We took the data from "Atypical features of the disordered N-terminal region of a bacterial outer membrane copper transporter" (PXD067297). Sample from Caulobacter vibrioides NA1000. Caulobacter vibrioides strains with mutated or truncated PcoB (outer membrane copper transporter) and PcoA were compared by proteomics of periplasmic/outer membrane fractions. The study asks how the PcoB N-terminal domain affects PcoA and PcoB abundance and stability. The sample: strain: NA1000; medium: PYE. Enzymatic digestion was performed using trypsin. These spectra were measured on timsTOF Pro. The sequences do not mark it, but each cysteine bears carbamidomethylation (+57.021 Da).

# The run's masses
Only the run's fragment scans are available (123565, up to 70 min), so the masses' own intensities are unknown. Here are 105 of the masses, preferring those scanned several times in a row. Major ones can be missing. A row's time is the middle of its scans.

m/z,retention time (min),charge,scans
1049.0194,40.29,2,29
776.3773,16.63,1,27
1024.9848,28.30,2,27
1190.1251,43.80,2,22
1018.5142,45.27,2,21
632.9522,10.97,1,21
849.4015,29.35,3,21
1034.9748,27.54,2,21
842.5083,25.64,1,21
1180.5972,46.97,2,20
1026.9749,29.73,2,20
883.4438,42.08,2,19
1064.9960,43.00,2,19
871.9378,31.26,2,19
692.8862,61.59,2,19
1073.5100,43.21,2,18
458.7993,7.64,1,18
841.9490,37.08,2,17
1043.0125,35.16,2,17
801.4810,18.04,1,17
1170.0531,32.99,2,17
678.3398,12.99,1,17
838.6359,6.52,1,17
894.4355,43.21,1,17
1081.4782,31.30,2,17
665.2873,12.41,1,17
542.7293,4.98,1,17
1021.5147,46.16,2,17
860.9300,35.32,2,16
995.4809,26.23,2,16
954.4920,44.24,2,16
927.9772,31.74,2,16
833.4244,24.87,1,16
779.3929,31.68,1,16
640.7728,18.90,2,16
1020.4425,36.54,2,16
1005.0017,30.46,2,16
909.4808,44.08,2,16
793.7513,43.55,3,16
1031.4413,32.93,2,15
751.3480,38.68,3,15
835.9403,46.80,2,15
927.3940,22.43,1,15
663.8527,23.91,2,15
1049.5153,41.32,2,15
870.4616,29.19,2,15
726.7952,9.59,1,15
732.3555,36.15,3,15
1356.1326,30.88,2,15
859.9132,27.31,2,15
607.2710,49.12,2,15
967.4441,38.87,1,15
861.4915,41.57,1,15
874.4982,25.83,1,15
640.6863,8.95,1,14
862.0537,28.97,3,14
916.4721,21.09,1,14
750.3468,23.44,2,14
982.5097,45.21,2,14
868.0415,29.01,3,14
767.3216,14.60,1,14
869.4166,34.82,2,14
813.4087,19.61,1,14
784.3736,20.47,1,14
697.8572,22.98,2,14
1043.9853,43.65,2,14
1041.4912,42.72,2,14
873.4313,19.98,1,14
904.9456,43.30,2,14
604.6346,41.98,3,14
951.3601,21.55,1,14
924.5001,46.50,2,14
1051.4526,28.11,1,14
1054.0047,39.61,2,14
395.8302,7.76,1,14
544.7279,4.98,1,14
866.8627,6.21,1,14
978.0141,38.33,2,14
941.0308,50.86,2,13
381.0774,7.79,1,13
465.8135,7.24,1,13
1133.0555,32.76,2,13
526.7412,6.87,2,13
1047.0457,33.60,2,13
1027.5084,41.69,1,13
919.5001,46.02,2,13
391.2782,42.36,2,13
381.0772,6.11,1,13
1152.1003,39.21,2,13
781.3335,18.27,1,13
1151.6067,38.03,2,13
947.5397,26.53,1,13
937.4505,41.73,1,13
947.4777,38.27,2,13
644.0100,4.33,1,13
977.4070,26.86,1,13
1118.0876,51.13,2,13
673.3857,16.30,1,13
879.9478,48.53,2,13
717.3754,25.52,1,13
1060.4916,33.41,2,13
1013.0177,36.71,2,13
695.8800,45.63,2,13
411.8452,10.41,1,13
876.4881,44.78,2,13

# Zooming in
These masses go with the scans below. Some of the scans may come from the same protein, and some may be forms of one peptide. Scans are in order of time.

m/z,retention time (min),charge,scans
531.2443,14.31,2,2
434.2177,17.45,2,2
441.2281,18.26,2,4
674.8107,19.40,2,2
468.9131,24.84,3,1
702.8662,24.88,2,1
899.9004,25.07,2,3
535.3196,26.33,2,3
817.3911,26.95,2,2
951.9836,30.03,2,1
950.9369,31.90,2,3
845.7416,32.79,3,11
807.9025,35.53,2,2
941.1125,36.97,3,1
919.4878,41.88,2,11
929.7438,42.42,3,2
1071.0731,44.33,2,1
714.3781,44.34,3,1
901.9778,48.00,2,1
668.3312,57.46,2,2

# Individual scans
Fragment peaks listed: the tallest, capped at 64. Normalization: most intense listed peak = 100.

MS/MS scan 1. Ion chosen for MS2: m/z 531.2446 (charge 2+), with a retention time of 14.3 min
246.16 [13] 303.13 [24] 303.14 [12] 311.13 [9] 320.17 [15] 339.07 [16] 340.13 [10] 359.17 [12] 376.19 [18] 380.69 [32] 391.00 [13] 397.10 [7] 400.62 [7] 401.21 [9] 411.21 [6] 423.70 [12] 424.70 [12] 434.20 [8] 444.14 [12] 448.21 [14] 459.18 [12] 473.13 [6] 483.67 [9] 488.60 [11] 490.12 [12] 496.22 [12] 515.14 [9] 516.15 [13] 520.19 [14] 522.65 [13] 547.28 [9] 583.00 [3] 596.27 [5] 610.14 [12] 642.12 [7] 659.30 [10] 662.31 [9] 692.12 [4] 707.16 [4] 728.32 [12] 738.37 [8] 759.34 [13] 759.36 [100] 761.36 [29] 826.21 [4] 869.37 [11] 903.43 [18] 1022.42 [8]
Marked peaks:
303.13: b4
423.70: y8++
448.21: y4
547.28: y5
662.31: y6
759.36: y7
869.37: b10-H2O
Assignment: ASGSPDVSADR - 0.99
Protein: TonB-dependent outer membrane receptor (CCNA_01034, A0A0H3C8G9)

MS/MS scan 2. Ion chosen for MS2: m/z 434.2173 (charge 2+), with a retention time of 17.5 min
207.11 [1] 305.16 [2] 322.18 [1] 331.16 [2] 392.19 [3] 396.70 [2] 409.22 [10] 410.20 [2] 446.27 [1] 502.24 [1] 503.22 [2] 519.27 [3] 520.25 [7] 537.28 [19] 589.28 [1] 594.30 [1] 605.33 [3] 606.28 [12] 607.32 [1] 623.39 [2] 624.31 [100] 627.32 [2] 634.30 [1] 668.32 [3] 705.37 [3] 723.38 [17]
Marked peaks:
305.16: y2-NH3
322.18: y2
331.16: b4
392.19: y3-NH3
396.70: y7-H2O++
409.22: y3
519.27: y4-H2O
520.25: y4-NH3
537.28: y4
624.31: y5
705.37: y6-H2O
723.38: y6
Assignment: GSVSQSFR - 0.99
Protein: TonB-dependent outer membrane receptor (CCNA_01034, A0A0H3C8G9)

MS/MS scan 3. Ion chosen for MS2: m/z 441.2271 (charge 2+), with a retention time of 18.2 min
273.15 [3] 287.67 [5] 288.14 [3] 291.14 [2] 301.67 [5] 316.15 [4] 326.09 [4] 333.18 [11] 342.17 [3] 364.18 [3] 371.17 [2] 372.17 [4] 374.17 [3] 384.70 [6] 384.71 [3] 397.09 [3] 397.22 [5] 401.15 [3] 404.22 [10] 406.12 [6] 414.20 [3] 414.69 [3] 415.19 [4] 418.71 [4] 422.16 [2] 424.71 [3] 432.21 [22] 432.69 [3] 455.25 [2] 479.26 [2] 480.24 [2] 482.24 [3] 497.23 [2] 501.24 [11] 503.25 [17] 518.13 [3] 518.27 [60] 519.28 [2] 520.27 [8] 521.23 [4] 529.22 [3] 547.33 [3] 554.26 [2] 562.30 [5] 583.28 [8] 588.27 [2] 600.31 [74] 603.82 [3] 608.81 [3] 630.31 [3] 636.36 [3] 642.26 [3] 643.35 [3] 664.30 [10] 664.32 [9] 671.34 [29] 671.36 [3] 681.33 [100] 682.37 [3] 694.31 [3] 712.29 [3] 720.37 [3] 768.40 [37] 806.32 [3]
Marked peaks:
333.18: y3
364.18: b3
404.22: y4
501.24: y5-NH3
518.27: y5
664.30: y6-NH3
681.33: y6
Assignment: SLYNATGR - 0.95
Protein: TonB-dependent outer membrane receptor (CCNA_01034, A0A0H3C8G9)

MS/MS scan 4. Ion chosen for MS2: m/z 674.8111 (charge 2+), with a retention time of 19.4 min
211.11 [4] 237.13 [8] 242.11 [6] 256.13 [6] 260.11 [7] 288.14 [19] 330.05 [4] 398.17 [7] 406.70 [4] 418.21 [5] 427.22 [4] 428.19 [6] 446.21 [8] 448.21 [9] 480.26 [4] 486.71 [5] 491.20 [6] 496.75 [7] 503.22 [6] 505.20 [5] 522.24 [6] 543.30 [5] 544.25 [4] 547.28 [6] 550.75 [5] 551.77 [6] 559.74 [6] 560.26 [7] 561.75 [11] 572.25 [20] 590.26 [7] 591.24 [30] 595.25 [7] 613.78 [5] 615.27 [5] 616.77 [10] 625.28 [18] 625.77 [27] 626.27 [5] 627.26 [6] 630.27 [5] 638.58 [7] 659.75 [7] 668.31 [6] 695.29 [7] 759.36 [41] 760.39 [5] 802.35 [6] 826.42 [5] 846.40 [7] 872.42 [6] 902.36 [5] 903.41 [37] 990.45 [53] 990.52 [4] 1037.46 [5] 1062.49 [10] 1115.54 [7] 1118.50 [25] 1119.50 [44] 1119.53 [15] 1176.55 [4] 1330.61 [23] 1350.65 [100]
Relative to scan 1, the neutral mass is about 287.13 Da heavier. The peaks in common include scan 1's y4, y5 and y7. Moved by the same mass: scan 1's b4 to 590.26 (b7 here).
Marked peaks:
288.14: b3
418.21: a5
428.19: b5-H2O
446.21: b5
448.21: y4
486.71: y10-H2O++
503.22: b6
522.24: y11-H2O++
547.28: y5
550.75: y12-H2O++
572.25: b7-H2O
590.26: b7
616.77: y13-NH3++
625.28: y13++
625.77: y13++ isotope
759.36: y7
802.35: b9
846.40: y8
903.41: y9
990.45: y10
1118.50: y12
Assignment: VMGASGSPDVSADR - 0.99
Protein: TonB-dependent outer membrane receptor (CCNA_01034, A0A0H3C8G9)

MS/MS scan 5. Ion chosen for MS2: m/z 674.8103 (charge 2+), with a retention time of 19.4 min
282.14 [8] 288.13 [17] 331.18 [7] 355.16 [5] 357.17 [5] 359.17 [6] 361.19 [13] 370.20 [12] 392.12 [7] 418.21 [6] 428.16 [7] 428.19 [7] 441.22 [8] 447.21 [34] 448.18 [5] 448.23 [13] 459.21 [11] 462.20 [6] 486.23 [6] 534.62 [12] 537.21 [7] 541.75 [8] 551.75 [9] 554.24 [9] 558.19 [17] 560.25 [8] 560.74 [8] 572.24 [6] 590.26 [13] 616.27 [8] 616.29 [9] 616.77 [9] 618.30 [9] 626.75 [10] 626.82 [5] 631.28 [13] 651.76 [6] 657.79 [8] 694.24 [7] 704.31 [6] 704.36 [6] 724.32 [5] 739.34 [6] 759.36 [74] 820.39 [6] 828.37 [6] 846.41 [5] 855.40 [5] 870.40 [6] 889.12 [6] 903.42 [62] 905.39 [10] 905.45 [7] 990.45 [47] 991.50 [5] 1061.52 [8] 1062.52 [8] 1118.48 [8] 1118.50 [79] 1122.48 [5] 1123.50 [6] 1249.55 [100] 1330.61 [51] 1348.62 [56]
Same precursor as scan 4 and at about the same time. Recurring here: that scan's b3, b7, y7, y8, y9, y10 and y12.
Marked peaks:
288.13: b3
359.17: b4
361.19: y3
428.19: b5-H2O
572.24: b7-H2O
590.26: b7
616.27: y13-H2O++
616.77: y13-NH3++
759.36: y7
846.41: y8
903.42: y9
990.45: y10
1118.50: y12
1249.55: y13
Assignment: VMGASGSPDVSADR - 0.99
Protein: TonB-dependent outer membrane receptor (CCNA_01034, A0A0H3C8G9)

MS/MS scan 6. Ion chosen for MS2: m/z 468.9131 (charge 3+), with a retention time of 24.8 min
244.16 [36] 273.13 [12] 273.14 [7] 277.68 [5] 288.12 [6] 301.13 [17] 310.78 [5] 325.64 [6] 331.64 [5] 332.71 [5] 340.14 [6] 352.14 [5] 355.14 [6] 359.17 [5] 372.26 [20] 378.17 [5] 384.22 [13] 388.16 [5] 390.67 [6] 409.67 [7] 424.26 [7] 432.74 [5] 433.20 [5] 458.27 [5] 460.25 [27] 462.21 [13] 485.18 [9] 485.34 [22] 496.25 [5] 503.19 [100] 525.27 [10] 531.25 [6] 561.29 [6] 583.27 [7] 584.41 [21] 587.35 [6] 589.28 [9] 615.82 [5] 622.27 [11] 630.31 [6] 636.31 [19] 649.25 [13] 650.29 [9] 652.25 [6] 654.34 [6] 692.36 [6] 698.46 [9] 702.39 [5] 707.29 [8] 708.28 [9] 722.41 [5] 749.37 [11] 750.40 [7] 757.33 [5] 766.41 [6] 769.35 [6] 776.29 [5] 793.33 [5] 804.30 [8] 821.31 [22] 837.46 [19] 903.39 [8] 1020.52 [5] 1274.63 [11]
Marked peaks:
244.16: y2
273.14: a2
301.13: b2
372.26: y3
384.22: GNVL internal
388.16: b3
485.18: b4-H2O
485.34: y4
503.19: b4
584.41: y5
698.46: y6
707.29: b6
793.33: a7
804.30: b7-NH3
821.31: b7
Assignment: HYSDFGNVLKPK - 0.99
Protein: TonB-dependent outer membrane receptor (CCNA_01034, A0A0H3C8G9)

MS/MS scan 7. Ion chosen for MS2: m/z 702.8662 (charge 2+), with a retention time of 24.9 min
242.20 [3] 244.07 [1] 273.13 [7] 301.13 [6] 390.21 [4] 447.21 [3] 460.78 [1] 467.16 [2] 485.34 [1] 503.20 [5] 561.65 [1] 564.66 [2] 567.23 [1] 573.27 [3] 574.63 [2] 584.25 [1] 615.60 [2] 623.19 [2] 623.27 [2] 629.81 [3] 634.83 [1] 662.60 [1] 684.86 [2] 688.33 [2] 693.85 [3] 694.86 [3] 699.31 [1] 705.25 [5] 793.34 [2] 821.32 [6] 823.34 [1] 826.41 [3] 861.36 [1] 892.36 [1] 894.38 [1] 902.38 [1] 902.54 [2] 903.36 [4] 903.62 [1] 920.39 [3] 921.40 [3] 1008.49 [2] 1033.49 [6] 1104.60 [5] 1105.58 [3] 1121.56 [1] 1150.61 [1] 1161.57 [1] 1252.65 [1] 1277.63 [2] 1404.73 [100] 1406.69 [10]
Same neutral mass as scan 6, at another charge and at about the same time. Recurring here: that scan's b2, b7 and y4.
Marked peaks:
273.13: a2
301.13: b2
485.34: y4
629.81: b11++
693.85: prec-H2O++
821.32: b7
902.38: b8-H2O
902.54: y8
903.36: b8-NH3
920.39: b8
1104.60: y10
1161.57: b10
1404.73: prec
Assignment: HYSDFGNVLKPK - 0.99
Protein: TonB-dependent outer membrane receptor (CCNA_01034, A0A0H3C8G9)

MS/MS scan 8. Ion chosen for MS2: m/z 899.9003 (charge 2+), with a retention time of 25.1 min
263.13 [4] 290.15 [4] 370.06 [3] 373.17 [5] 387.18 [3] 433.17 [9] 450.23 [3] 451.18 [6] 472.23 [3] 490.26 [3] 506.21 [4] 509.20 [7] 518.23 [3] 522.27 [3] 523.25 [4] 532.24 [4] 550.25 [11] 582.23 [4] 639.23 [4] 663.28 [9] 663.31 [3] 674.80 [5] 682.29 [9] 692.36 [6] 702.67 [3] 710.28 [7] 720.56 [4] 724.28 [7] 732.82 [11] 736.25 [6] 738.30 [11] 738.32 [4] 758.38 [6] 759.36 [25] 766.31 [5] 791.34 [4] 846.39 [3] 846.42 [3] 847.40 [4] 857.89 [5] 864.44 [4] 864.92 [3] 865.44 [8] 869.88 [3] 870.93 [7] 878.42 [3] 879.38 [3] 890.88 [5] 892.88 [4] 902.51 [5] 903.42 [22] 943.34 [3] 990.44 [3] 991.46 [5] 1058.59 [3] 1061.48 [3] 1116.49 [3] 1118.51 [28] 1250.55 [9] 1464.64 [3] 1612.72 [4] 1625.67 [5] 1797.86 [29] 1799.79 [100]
Compared with scan 4, the neutral mass is about 450.18 Da heavier. The peaks in common include that scan's y7, y8, y9, y10 and y12. Shifted by that mass: that scan's b3 to 738.30 (b7 here).
Marked peaks:
373.17: DVSA internal
433.17: b4-H2O
451.18: b4
532.24: b5-H2O
550.25: b5
663.28: b6-H2O
674.80: y14++
738.30: b7
759.36: y7
791.34: b8-H2O
846.39: y8
890.88: prec-H2O++
903.42: y9
990.44: y10
1061.48: y11
1118.51: y12
Assignment: YATDVMGASGSPDVSADR - 0.90
Protein: TonB-dependent outer membrane receptor (CCNA_01034, A0A0H3C8G9)

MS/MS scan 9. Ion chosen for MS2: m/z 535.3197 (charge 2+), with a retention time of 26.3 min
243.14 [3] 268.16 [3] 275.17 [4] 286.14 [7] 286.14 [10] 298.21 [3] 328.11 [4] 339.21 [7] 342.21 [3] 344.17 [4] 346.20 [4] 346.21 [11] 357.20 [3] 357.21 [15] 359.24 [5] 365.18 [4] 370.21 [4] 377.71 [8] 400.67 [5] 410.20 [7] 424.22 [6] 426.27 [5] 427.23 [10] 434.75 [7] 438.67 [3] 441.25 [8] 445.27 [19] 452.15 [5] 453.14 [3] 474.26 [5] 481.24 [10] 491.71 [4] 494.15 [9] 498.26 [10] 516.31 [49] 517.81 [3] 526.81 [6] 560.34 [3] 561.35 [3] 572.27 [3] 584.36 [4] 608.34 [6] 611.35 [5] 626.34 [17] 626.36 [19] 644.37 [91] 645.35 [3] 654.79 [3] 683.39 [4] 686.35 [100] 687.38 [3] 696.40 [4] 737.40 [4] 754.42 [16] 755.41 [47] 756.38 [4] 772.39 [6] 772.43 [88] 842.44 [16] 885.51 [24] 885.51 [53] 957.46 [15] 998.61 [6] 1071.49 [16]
Marked peaks:
275.17: y3
298.21: b3
346.21: y4
370.21: LQQ internal
426.27: b4
427.23: QQAV internal
434.75: y9-NH3++
441.25: LQQA internal
445.27: y5
516.31: y6
526.81: prec-NH3++
608.34: b6-NH3
644.37: y7
755.41: y8-NH3
772.43: y8
885.51: y9
Assignment: ALLQQAVAAGK - 0.99
Protein: TonB-dependent outer membrane receptor (CCNA_01034, A0A0H3C8G9)

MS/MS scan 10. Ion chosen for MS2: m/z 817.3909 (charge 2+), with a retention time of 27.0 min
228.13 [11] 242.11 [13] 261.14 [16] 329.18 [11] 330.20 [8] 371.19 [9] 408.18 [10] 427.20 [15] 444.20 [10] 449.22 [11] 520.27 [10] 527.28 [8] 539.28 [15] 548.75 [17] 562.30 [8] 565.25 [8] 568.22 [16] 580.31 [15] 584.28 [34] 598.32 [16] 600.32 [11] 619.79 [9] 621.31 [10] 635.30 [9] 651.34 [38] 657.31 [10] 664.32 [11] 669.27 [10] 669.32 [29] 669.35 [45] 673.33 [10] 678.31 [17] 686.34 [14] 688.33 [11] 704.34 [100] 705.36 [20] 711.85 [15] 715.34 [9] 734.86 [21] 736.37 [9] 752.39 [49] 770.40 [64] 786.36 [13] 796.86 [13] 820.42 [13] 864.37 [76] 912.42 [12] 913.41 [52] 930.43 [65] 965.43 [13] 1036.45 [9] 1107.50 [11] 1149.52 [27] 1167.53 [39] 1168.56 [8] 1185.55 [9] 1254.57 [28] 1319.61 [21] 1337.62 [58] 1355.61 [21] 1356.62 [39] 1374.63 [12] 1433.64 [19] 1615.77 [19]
Marked peaks:
228.13: b2
261.14: y2
329.18: b3
371.19: TPTA internal
444.20: PSAST internal
449.22: y4
527.28: b5
580.31: b6-H2O
598.32: b6
651.34: b7-H2O
669.35: b7
686.34: y7-H2O
704.34: y7
752.39: b8-H2O
770.40: b8
864.37: y8
912.42: b9-H2O
913.41: b9-NH3
930.43: b9
965.43: y9
1036.45: y10
1107.50: y11
1167.53: b12-H2O
1185.55: b12
1254.57: b13-H2O
1355.61: b14-H2O
1356.62: b14-NH3
Assignment: INTPTAATCPSASTIE - 0.99
Protein: TonB-dependent outer membrane receptor (CCNA_01034, A0A0H3C8G9)

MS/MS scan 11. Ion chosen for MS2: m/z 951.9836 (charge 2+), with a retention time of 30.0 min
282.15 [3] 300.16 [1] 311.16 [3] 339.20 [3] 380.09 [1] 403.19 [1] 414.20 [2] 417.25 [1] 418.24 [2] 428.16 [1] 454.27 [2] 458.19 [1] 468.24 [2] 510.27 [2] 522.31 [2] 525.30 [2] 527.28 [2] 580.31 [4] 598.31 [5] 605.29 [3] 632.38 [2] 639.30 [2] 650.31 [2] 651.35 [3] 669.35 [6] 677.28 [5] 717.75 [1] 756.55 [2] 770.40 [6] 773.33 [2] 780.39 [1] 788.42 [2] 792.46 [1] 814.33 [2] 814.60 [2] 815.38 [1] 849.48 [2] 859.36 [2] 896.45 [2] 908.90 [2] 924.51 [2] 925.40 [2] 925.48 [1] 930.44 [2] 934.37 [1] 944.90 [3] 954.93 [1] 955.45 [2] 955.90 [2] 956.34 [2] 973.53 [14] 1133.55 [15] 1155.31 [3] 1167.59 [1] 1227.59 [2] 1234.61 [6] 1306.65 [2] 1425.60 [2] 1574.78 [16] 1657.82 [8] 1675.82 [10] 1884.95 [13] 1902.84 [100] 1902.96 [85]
Compared with scan 10, the neutral mass is about 269.19 Da heavier. Shared peaks include that scan's b5, b6, b7, b8 and b9. Shifted by that mass: scan 10's y7 to 973.53 (y9 here), y8 to 1133.55 (y10 here), y9 to 1234.61 (y11 here).
Marked peaks:
414.20: NTPT internal
417.25: y3
527.28: b5
580.31: b6-H2O
598.31: b6
651.35: b7-H2O
669.35: b7
770.40: b8
930.44: b9
973.53: y9
1133.55: y10
1234.61: y11
1574.78: y15
1657.82: y16-H2O
1675.82: y16
1902.96: prec
Assignment: INTPTAATCPSASTIEIR - 0.90
Protein: TonB-dependent outer membrane receptor (CCNA_01034, A0A0H3C8G9)

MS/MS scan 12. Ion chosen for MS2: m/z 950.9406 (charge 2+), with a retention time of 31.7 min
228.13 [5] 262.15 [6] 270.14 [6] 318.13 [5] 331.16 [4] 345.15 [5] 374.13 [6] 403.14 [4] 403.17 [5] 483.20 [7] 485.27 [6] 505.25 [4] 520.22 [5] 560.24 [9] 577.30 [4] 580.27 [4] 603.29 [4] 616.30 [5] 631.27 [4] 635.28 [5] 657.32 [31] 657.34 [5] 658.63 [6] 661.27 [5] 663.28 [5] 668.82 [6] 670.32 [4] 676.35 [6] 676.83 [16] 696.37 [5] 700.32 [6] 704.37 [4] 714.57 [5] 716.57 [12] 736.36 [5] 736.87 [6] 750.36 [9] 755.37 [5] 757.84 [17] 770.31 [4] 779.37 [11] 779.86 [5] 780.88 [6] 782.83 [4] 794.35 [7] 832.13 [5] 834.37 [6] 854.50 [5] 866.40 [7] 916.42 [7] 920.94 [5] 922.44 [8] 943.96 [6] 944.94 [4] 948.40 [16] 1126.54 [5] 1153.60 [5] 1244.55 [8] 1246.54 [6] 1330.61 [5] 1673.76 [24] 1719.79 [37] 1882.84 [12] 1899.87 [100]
Marked peaks:
228.13: b2
345.15: y2
657.32: b6
663.28: y5
676.83: b13++
736.36: b7-H2O
750.36: b14++
1244.55: y11
1673.76: y15
1719.79: b16
Assignment: NIADKDPPVSSNNFGYY - 0.60
Protein: TonB-dependent outer membrane receptor (CCNA_01034, A0A0H3C8G9), if the peptide is right

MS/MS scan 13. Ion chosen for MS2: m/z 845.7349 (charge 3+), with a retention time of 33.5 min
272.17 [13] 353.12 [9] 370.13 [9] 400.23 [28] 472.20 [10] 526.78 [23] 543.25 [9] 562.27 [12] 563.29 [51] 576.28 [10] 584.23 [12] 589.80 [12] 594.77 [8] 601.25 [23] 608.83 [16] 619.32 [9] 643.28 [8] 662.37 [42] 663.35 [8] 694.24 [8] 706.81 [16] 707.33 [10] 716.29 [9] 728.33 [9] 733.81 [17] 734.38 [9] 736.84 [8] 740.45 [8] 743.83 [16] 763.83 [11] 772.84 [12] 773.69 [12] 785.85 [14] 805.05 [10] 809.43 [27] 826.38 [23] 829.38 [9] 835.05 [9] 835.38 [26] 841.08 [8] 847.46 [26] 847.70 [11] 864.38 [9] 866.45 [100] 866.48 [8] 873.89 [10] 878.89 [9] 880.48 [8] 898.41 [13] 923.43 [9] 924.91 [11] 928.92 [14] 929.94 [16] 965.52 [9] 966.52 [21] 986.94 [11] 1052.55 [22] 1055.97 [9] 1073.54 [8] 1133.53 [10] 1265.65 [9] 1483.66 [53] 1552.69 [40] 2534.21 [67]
Marked peaks:
272.17: y2
400.23: y3
526.78: y9++
563.29: y4
584.23: b6-NH3
601.25: b6
619.32: y11++
662.37: y5
706.81: b13++
733.81: b14-NH3++
785.85: b15++
809.43: y6
826.38: b16-H2O++
835.38: b16++
866.45: y7
928.92: b18-NH3++
965.52: y8
1052.55: y9
1483.66: b14
1552.69: b15-H2O
Assignment: SGNDNLKPEEVDNASVGFVYQPR - 0.99
Protein: TonB-dependent outer membrane receptor (CCNA_01034, A0A0H3C8G9)

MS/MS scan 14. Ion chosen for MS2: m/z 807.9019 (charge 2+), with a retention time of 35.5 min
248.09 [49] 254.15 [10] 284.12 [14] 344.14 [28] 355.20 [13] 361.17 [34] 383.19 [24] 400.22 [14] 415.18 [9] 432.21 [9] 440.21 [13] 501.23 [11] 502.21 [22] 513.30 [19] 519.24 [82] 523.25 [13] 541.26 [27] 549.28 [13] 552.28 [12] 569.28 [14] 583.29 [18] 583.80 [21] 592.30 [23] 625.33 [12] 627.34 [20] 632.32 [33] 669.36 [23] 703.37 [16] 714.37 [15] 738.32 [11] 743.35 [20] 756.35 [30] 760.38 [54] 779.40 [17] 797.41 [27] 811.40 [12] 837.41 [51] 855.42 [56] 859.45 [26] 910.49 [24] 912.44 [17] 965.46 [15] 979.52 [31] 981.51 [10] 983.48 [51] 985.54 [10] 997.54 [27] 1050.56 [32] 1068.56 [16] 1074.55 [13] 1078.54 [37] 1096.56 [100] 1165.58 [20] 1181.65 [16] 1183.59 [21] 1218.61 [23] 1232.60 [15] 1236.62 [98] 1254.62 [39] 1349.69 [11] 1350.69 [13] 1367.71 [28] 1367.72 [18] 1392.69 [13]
Marked peaks:
248.09: y2
254.15: PVG internal
284.12: b3
344.14: y3-NH3
355.20: a4
361.17: y3
383.19: b4
415.18: y4-NH3
432.21: y4
440.21: b5
501.23: y5-H2O
502.21: y5-NH3
519.24: y5
523.25: b6-H2O
541.26: b6
632.32: y6
703.37: y7
743.35: y8-NH3
756.35: b8
760.38: y8
837.41: b9-H2O
855.42: b9
859.45: y9
912.44: b10
965.46: b11-H2O
983.48: b11
1068.56: a12
1074.55: y11
1078.54: b12-H2O
1096.56: b12
1165.58: b13-H2O
1183.59: b13
1232.60: y13
1236.62: b14-H2O
1254.62: b14
1349.69: b15-H2O
1350.69: b15-NH3
1367.71: b15
Assignment: DAPVGTNTVGAISAIND - 0.99
Protein: TonB-dependent outer membrane receptor (CCNA_01034, A0A0H3C8G9)

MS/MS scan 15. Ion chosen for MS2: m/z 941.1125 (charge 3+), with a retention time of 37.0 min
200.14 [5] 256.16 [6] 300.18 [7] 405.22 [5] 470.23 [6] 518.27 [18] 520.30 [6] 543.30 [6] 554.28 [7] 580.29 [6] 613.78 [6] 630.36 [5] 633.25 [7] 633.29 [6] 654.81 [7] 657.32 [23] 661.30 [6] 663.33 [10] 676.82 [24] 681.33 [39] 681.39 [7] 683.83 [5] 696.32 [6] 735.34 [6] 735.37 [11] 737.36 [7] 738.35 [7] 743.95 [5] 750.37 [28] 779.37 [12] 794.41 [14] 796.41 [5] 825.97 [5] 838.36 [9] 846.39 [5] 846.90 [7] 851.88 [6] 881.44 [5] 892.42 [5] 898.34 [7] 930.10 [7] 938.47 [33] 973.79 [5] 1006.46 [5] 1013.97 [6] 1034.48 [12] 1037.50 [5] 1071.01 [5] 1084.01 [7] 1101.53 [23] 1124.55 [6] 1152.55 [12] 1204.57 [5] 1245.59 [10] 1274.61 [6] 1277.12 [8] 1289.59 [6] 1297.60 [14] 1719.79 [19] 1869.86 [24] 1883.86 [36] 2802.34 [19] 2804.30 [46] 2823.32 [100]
Marked peaks:
200.14: a2
518.27: y5
554.28: b11-NH3++
657.32: b6
661.30: y12++
663.33: y6-H2O
676.82: b13++
681.33: y6
750.37: b14++
794.41: y7
851.88: b16-NH3++
881.44: y8
892.42: y16++
938.47: y9
1013.97: b19++
1101.53: y10
1124.55: b11
1719.79: b16
Assignment: NIADKDPPVSSNNFGYYGSLYNATGR selected as M+1 - 0.70 or NIADKDPPVSSNN[Deamidated]FGYYGSLYNATGR - 0.05
Protein: TonB-dependent outer membrane receptor (CCNA_01034, A0A0H3C8G9), if the peptide is right

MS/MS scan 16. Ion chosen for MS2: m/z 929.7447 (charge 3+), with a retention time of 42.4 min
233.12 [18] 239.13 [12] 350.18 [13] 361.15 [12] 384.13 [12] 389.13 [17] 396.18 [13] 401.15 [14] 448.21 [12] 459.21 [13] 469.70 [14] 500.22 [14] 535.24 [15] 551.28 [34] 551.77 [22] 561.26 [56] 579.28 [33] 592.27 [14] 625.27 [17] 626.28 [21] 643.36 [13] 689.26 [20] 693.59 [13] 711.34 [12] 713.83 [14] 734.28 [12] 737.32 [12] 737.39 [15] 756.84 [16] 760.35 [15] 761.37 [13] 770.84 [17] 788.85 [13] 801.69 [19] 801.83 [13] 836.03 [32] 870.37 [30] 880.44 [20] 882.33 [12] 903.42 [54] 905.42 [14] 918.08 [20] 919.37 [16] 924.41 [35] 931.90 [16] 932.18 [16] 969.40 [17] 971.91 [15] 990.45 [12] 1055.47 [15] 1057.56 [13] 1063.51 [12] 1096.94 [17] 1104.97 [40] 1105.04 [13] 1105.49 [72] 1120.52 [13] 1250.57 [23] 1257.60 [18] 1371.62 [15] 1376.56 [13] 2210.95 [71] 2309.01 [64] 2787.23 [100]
Marked peaks:
361.15: b3-H2O
448.21: y4
551.28: a5
561.26: b5-H2O
579.28: b5
625.27: y13++
801.83: y16++
903.42: y9
969.40: y19++
990.45: y10
1104.97: y22++
Assignment: YTNTVTGLTYATDVMGASGSPDVSADR + a potassium ion in place of a proton (+37.956 Da) (site open) - 0.40
Protein: TonB-dependent outer membrane receptor (CCNA_01034, A0A0H3C8G9), if the peptide is right

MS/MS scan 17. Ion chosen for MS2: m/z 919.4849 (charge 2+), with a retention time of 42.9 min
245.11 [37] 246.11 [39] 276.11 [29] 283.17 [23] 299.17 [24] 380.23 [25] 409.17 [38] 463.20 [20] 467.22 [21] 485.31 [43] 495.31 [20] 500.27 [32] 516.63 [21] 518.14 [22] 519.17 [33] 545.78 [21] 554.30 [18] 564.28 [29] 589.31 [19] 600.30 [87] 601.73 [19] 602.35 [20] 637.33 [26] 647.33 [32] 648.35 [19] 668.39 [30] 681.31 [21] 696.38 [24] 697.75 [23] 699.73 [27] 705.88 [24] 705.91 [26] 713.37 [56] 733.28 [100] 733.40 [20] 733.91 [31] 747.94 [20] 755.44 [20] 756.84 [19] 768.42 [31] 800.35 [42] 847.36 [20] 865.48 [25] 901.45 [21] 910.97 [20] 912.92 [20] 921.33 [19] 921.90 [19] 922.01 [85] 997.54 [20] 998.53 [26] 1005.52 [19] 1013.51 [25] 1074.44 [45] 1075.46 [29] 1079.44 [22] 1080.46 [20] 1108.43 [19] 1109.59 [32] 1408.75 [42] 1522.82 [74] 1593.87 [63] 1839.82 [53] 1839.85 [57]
Marked peaks:
245.11: y2
600.30: y7
668.39: b7
713.37: y8
755.44: b8
865.48: b10-H2O
910.97: prec-NH3++
997.54: b11
1408.75: b15
1522.82: b17
1593.87: b18
Assignment: LPGVTVTSAGNQIGLGGAPE - 0.90
Protein: TonB-dependent outer membrane receptor (CCNA_01034, A0A0H3C8G9)

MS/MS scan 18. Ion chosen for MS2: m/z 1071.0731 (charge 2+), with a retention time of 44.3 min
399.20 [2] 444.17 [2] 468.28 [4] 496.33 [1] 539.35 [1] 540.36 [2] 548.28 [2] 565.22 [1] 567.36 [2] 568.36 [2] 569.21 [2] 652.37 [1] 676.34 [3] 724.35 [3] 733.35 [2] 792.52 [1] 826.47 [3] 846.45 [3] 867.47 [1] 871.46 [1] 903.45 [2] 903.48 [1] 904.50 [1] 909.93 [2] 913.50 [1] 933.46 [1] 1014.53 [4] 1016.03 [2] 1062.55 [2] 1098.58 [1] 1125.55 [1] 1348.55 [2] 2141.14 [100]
Marked peaks:
468.28: b5
539.35: a6
548.28: y4
567.36: b6
676.34: y6
733.35: y7
826.47: b9
846.45: y8
903.48: y9
1014.53: y21++
1062.55: prec-NH3++
2141.14: prec
Assignment: LPGVTVTSAGNQIGLGGAPEFR - 0.90
Protein: TonB-dependent outer membrane receptor (CCNA_01034, A0A0H3C8G9)

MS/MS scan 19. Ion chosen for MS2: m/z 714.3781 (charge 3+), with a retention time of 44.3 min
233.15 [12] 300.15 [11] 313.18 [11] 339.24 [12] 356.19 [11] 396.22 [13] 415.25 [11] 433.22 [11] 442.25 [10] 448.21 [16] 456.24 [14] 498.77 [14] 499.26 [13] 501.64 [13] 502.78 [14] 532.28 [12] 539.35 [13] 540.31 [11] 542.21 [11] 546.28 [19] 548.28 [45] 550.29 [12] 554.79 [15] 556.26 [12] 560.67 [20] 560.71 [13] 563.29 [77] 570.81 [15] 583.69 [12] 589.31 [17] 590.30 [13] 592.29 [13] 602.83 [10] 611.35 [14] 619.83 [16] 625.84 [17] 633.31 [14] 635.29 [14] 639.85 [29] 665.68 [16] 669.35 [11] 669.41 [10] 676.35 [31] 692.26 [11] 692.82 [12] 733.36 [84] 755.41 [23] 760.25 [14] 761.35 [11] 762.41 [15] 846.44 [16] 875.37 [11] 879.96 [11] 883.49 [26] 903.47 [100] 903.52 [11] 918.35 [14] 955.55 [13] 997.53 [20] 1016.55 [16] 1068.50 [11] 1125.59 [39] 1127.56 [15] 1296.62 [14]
Same neutral mass as scan 18, in a different charge state and at about the same time. Shared peaks include that scan's y4, y6, y7, y8 and y9.
Marked peaks:
356.19: NQI internal
433.22: y3-H2O
548.28: y4
676.35: y6
733.36: y7
846.44: y8
883.49: b10
903.47: y9
997.53: b11
1016.55: y10
1125.59: b12
1127.56: y11-NH3
Assignment: LPGVTVTSAGNQIGLGGAPEFR - 0.90
Protein: TonB-dependent outer membrane receptor (CCNA_01034, A0A0H3C8G9)

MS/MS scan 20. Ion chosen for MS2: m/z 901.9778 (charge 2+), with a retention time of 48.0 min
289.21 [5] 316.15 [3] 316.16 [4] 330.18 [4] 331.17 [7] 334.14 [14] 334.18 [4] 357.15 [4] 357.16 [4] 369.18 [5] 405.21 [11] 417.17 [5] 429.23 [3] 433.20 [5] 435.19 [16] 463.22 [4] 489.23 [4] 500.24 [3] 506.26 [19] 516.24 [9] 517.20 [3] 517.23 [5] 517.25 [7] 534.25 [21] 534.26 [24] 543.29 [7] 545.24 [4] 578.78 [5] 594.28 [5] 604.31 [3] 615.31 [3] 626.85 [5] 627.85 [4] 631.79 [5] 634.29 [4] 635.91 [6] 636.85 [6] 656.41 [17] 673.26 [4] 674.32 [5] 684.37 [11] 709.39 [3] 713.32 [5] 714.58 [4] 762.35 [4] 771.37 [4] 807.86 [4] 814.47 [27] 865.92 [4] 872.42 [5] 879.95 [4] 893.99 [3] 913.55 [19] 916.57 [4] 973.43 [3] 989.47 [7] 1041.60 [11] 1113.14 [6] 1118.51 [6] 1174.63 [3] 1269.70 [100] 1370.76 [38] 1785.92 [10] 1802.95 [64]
Marked peaks:
316.15: DVT internal
334.14: b3
405.21: a4
433.20: b4
506.26: a5
516.24: b5-H2O
534.25: b5
656.41: y6
762.35: b7
814.47: y8
913.55: y9
989.47: b9
1041.60: y10
1269.70: y12
1370.76: y13
1802.95: prec
Assignment: FADVTPMQVSAPIASLR - 0.90
Protein: NlpC/P60 family protein (CCNA_03031, A0A0H3CC60)

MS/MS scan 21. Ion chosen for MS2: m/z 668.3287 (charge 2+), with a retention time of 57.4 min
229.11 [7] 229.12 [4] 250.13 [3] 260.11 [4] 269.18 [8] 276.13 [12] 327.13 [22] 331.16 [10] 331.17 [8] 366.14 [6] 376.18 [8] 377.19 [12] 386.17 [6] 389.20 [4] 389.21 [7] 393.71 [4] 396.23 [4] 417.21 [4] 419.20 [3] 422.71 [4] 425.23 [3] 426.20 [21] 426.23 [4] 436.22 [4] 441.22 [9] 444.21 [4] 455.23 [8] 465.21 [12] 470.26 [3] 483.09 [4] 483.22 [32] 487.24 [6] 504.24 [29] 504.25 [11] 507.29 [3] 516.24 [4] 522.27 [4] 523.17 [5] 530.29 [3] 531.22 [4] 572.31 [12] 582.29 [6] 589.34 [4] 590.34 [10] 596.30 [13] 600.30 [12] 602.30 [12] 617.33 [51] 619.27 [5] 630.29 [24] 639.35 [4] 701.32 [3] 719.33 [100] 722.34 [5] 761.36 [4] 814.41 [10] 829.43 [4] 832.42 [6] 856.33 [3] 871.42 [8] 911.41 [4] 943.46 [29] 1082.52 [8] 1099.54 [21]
Marked peaks:
229.12: b2
276.13: y3-H2O
327.13: PGGD internal
376.18: b3
389.21: LFQ internal
396.23: QLPG internal
426.20: PGGDV internal
483.22: PGGDVG internal
504.24: b4
600.30: b5-NH3
617.33: b5
701.32: y8-H2O
719.33: y8
814.41: y9-H2O
832.42: y9
943.46: b9
1082.52: b11-NH3
1099.54: b11
Assignment: DLFQLPGGDVGFA - 0.99
Protein: TonB-dependent outer membrane receptor (CCNA_01034, A0A0H3C8G9)

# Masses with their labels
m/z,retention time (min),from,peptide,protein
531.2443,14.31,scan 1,ASGSPDVSADR,TonB-dependent outer membrane receptor (A0A0H3C8G9)
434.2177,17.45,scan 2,GSVSQSFR,TonB-dependent outer membrane receptor (A0A0H3C8G9)
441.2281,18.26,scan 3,SLYNATGR,TonB-dependent outer membrane receptor (A0A0H3C8G9)
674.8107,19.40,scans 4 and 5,VMGASGSPDVSADR,TonB-dependent outer membrane receptor (A0A0H3C8G9)
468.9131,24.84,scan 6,HYSDFGNVLKPK,TonB-dependent outer membrane receptor (A0A0H3C8G9)
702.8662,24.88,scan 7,HYSDFGNVLKPK,TonB-dependent outer membrane receptor (A0A0H3C8G9)
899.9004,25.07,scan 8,YATDVMGASGSPDVSADR,TonB-dependent outer membrane receptor (A0A0H3C8G9)
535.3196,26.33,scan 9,ALLQQAVAAGK,TonB-dependent outer membrane receptor (A0A0H3C8G9)
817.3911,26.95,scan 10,INTPTAATCPSASTIE,TonB-dependent outer membrane receptor (A0A0H3C8G9)
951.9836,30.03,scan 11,INTPTAATCPSASTIEIR,TonB-dependent outer membrane receptor (A0A0H3C8G9)
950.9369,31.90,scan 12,NIADKDPPVSSNNFGYY (uncertain),"TonB-dependent outer membrane receptor (A0A0H3C8G9), if the peptide is right"
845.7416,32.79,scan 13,SGNDNLKPEEVDNASVGFVYQPR,TonB-dependent outer membrane receptor (A0A0H3C8G9)
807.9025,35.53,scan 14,DAPVGTNTVGAISAIND,TonB-dependent outer membrane receptor (A0A0H3C8G9)
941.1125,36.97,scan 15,NIADKDPPVSSNNFGYYGSLYNATGR selected as M+1 (uncertain),"TonB-dependent outer membrane receptor (A0A0H3C8G9), if the peptide is right"
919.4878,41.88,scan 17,LPGVTVTSAGNQIGLGGAPE,TonB-dependent outer membrane receptor (A0A0H3C8G9)
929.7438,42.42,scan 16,YTNTVTGLTYATDVMGASGSPDVSADR with a potassium ion in place of a proton (+37.956 Da) (unlocalised) (only a guess),"TonB-dependent outer membrane receptor (A0A0H3C8G9), if the peptide is right"
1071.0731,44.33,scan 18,LPGVTVTSAGNQIGLGGAPEFR,TonB-dependent outer membrane receptor (A0A0H3C8G9)
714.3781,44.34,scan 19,LPGVTVTSAGNQIGLGGAPEFR,TonB-dependent outer membrane receptor (A0A0H3C8G9)
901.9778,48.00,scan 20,FADVTPMQVSAPIASLR,NlpC/P60 family protein (A0A0H3CC60)
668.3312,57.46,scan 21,DLFQLPGGDVGFA,TonB-dependent outer membrane receptor (A0A0H3C8G9)

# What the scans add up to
- Scans 1, 2, 3, 4, 5, 6, 7, 8, 9, 10, 11, 13, 14, 17, 18, 19 and 21: 14 peptides of TonB-dependent outer membrane receptor (CCNA_01034, A0A0H3C8G9). These scans cover residues 643-655, 688-705, 741-752, 767-774, 800-840, 892-908, 958-990 and 1077-1084 of its 1094 residues. Scans 12, 15 and 16 may belong here too.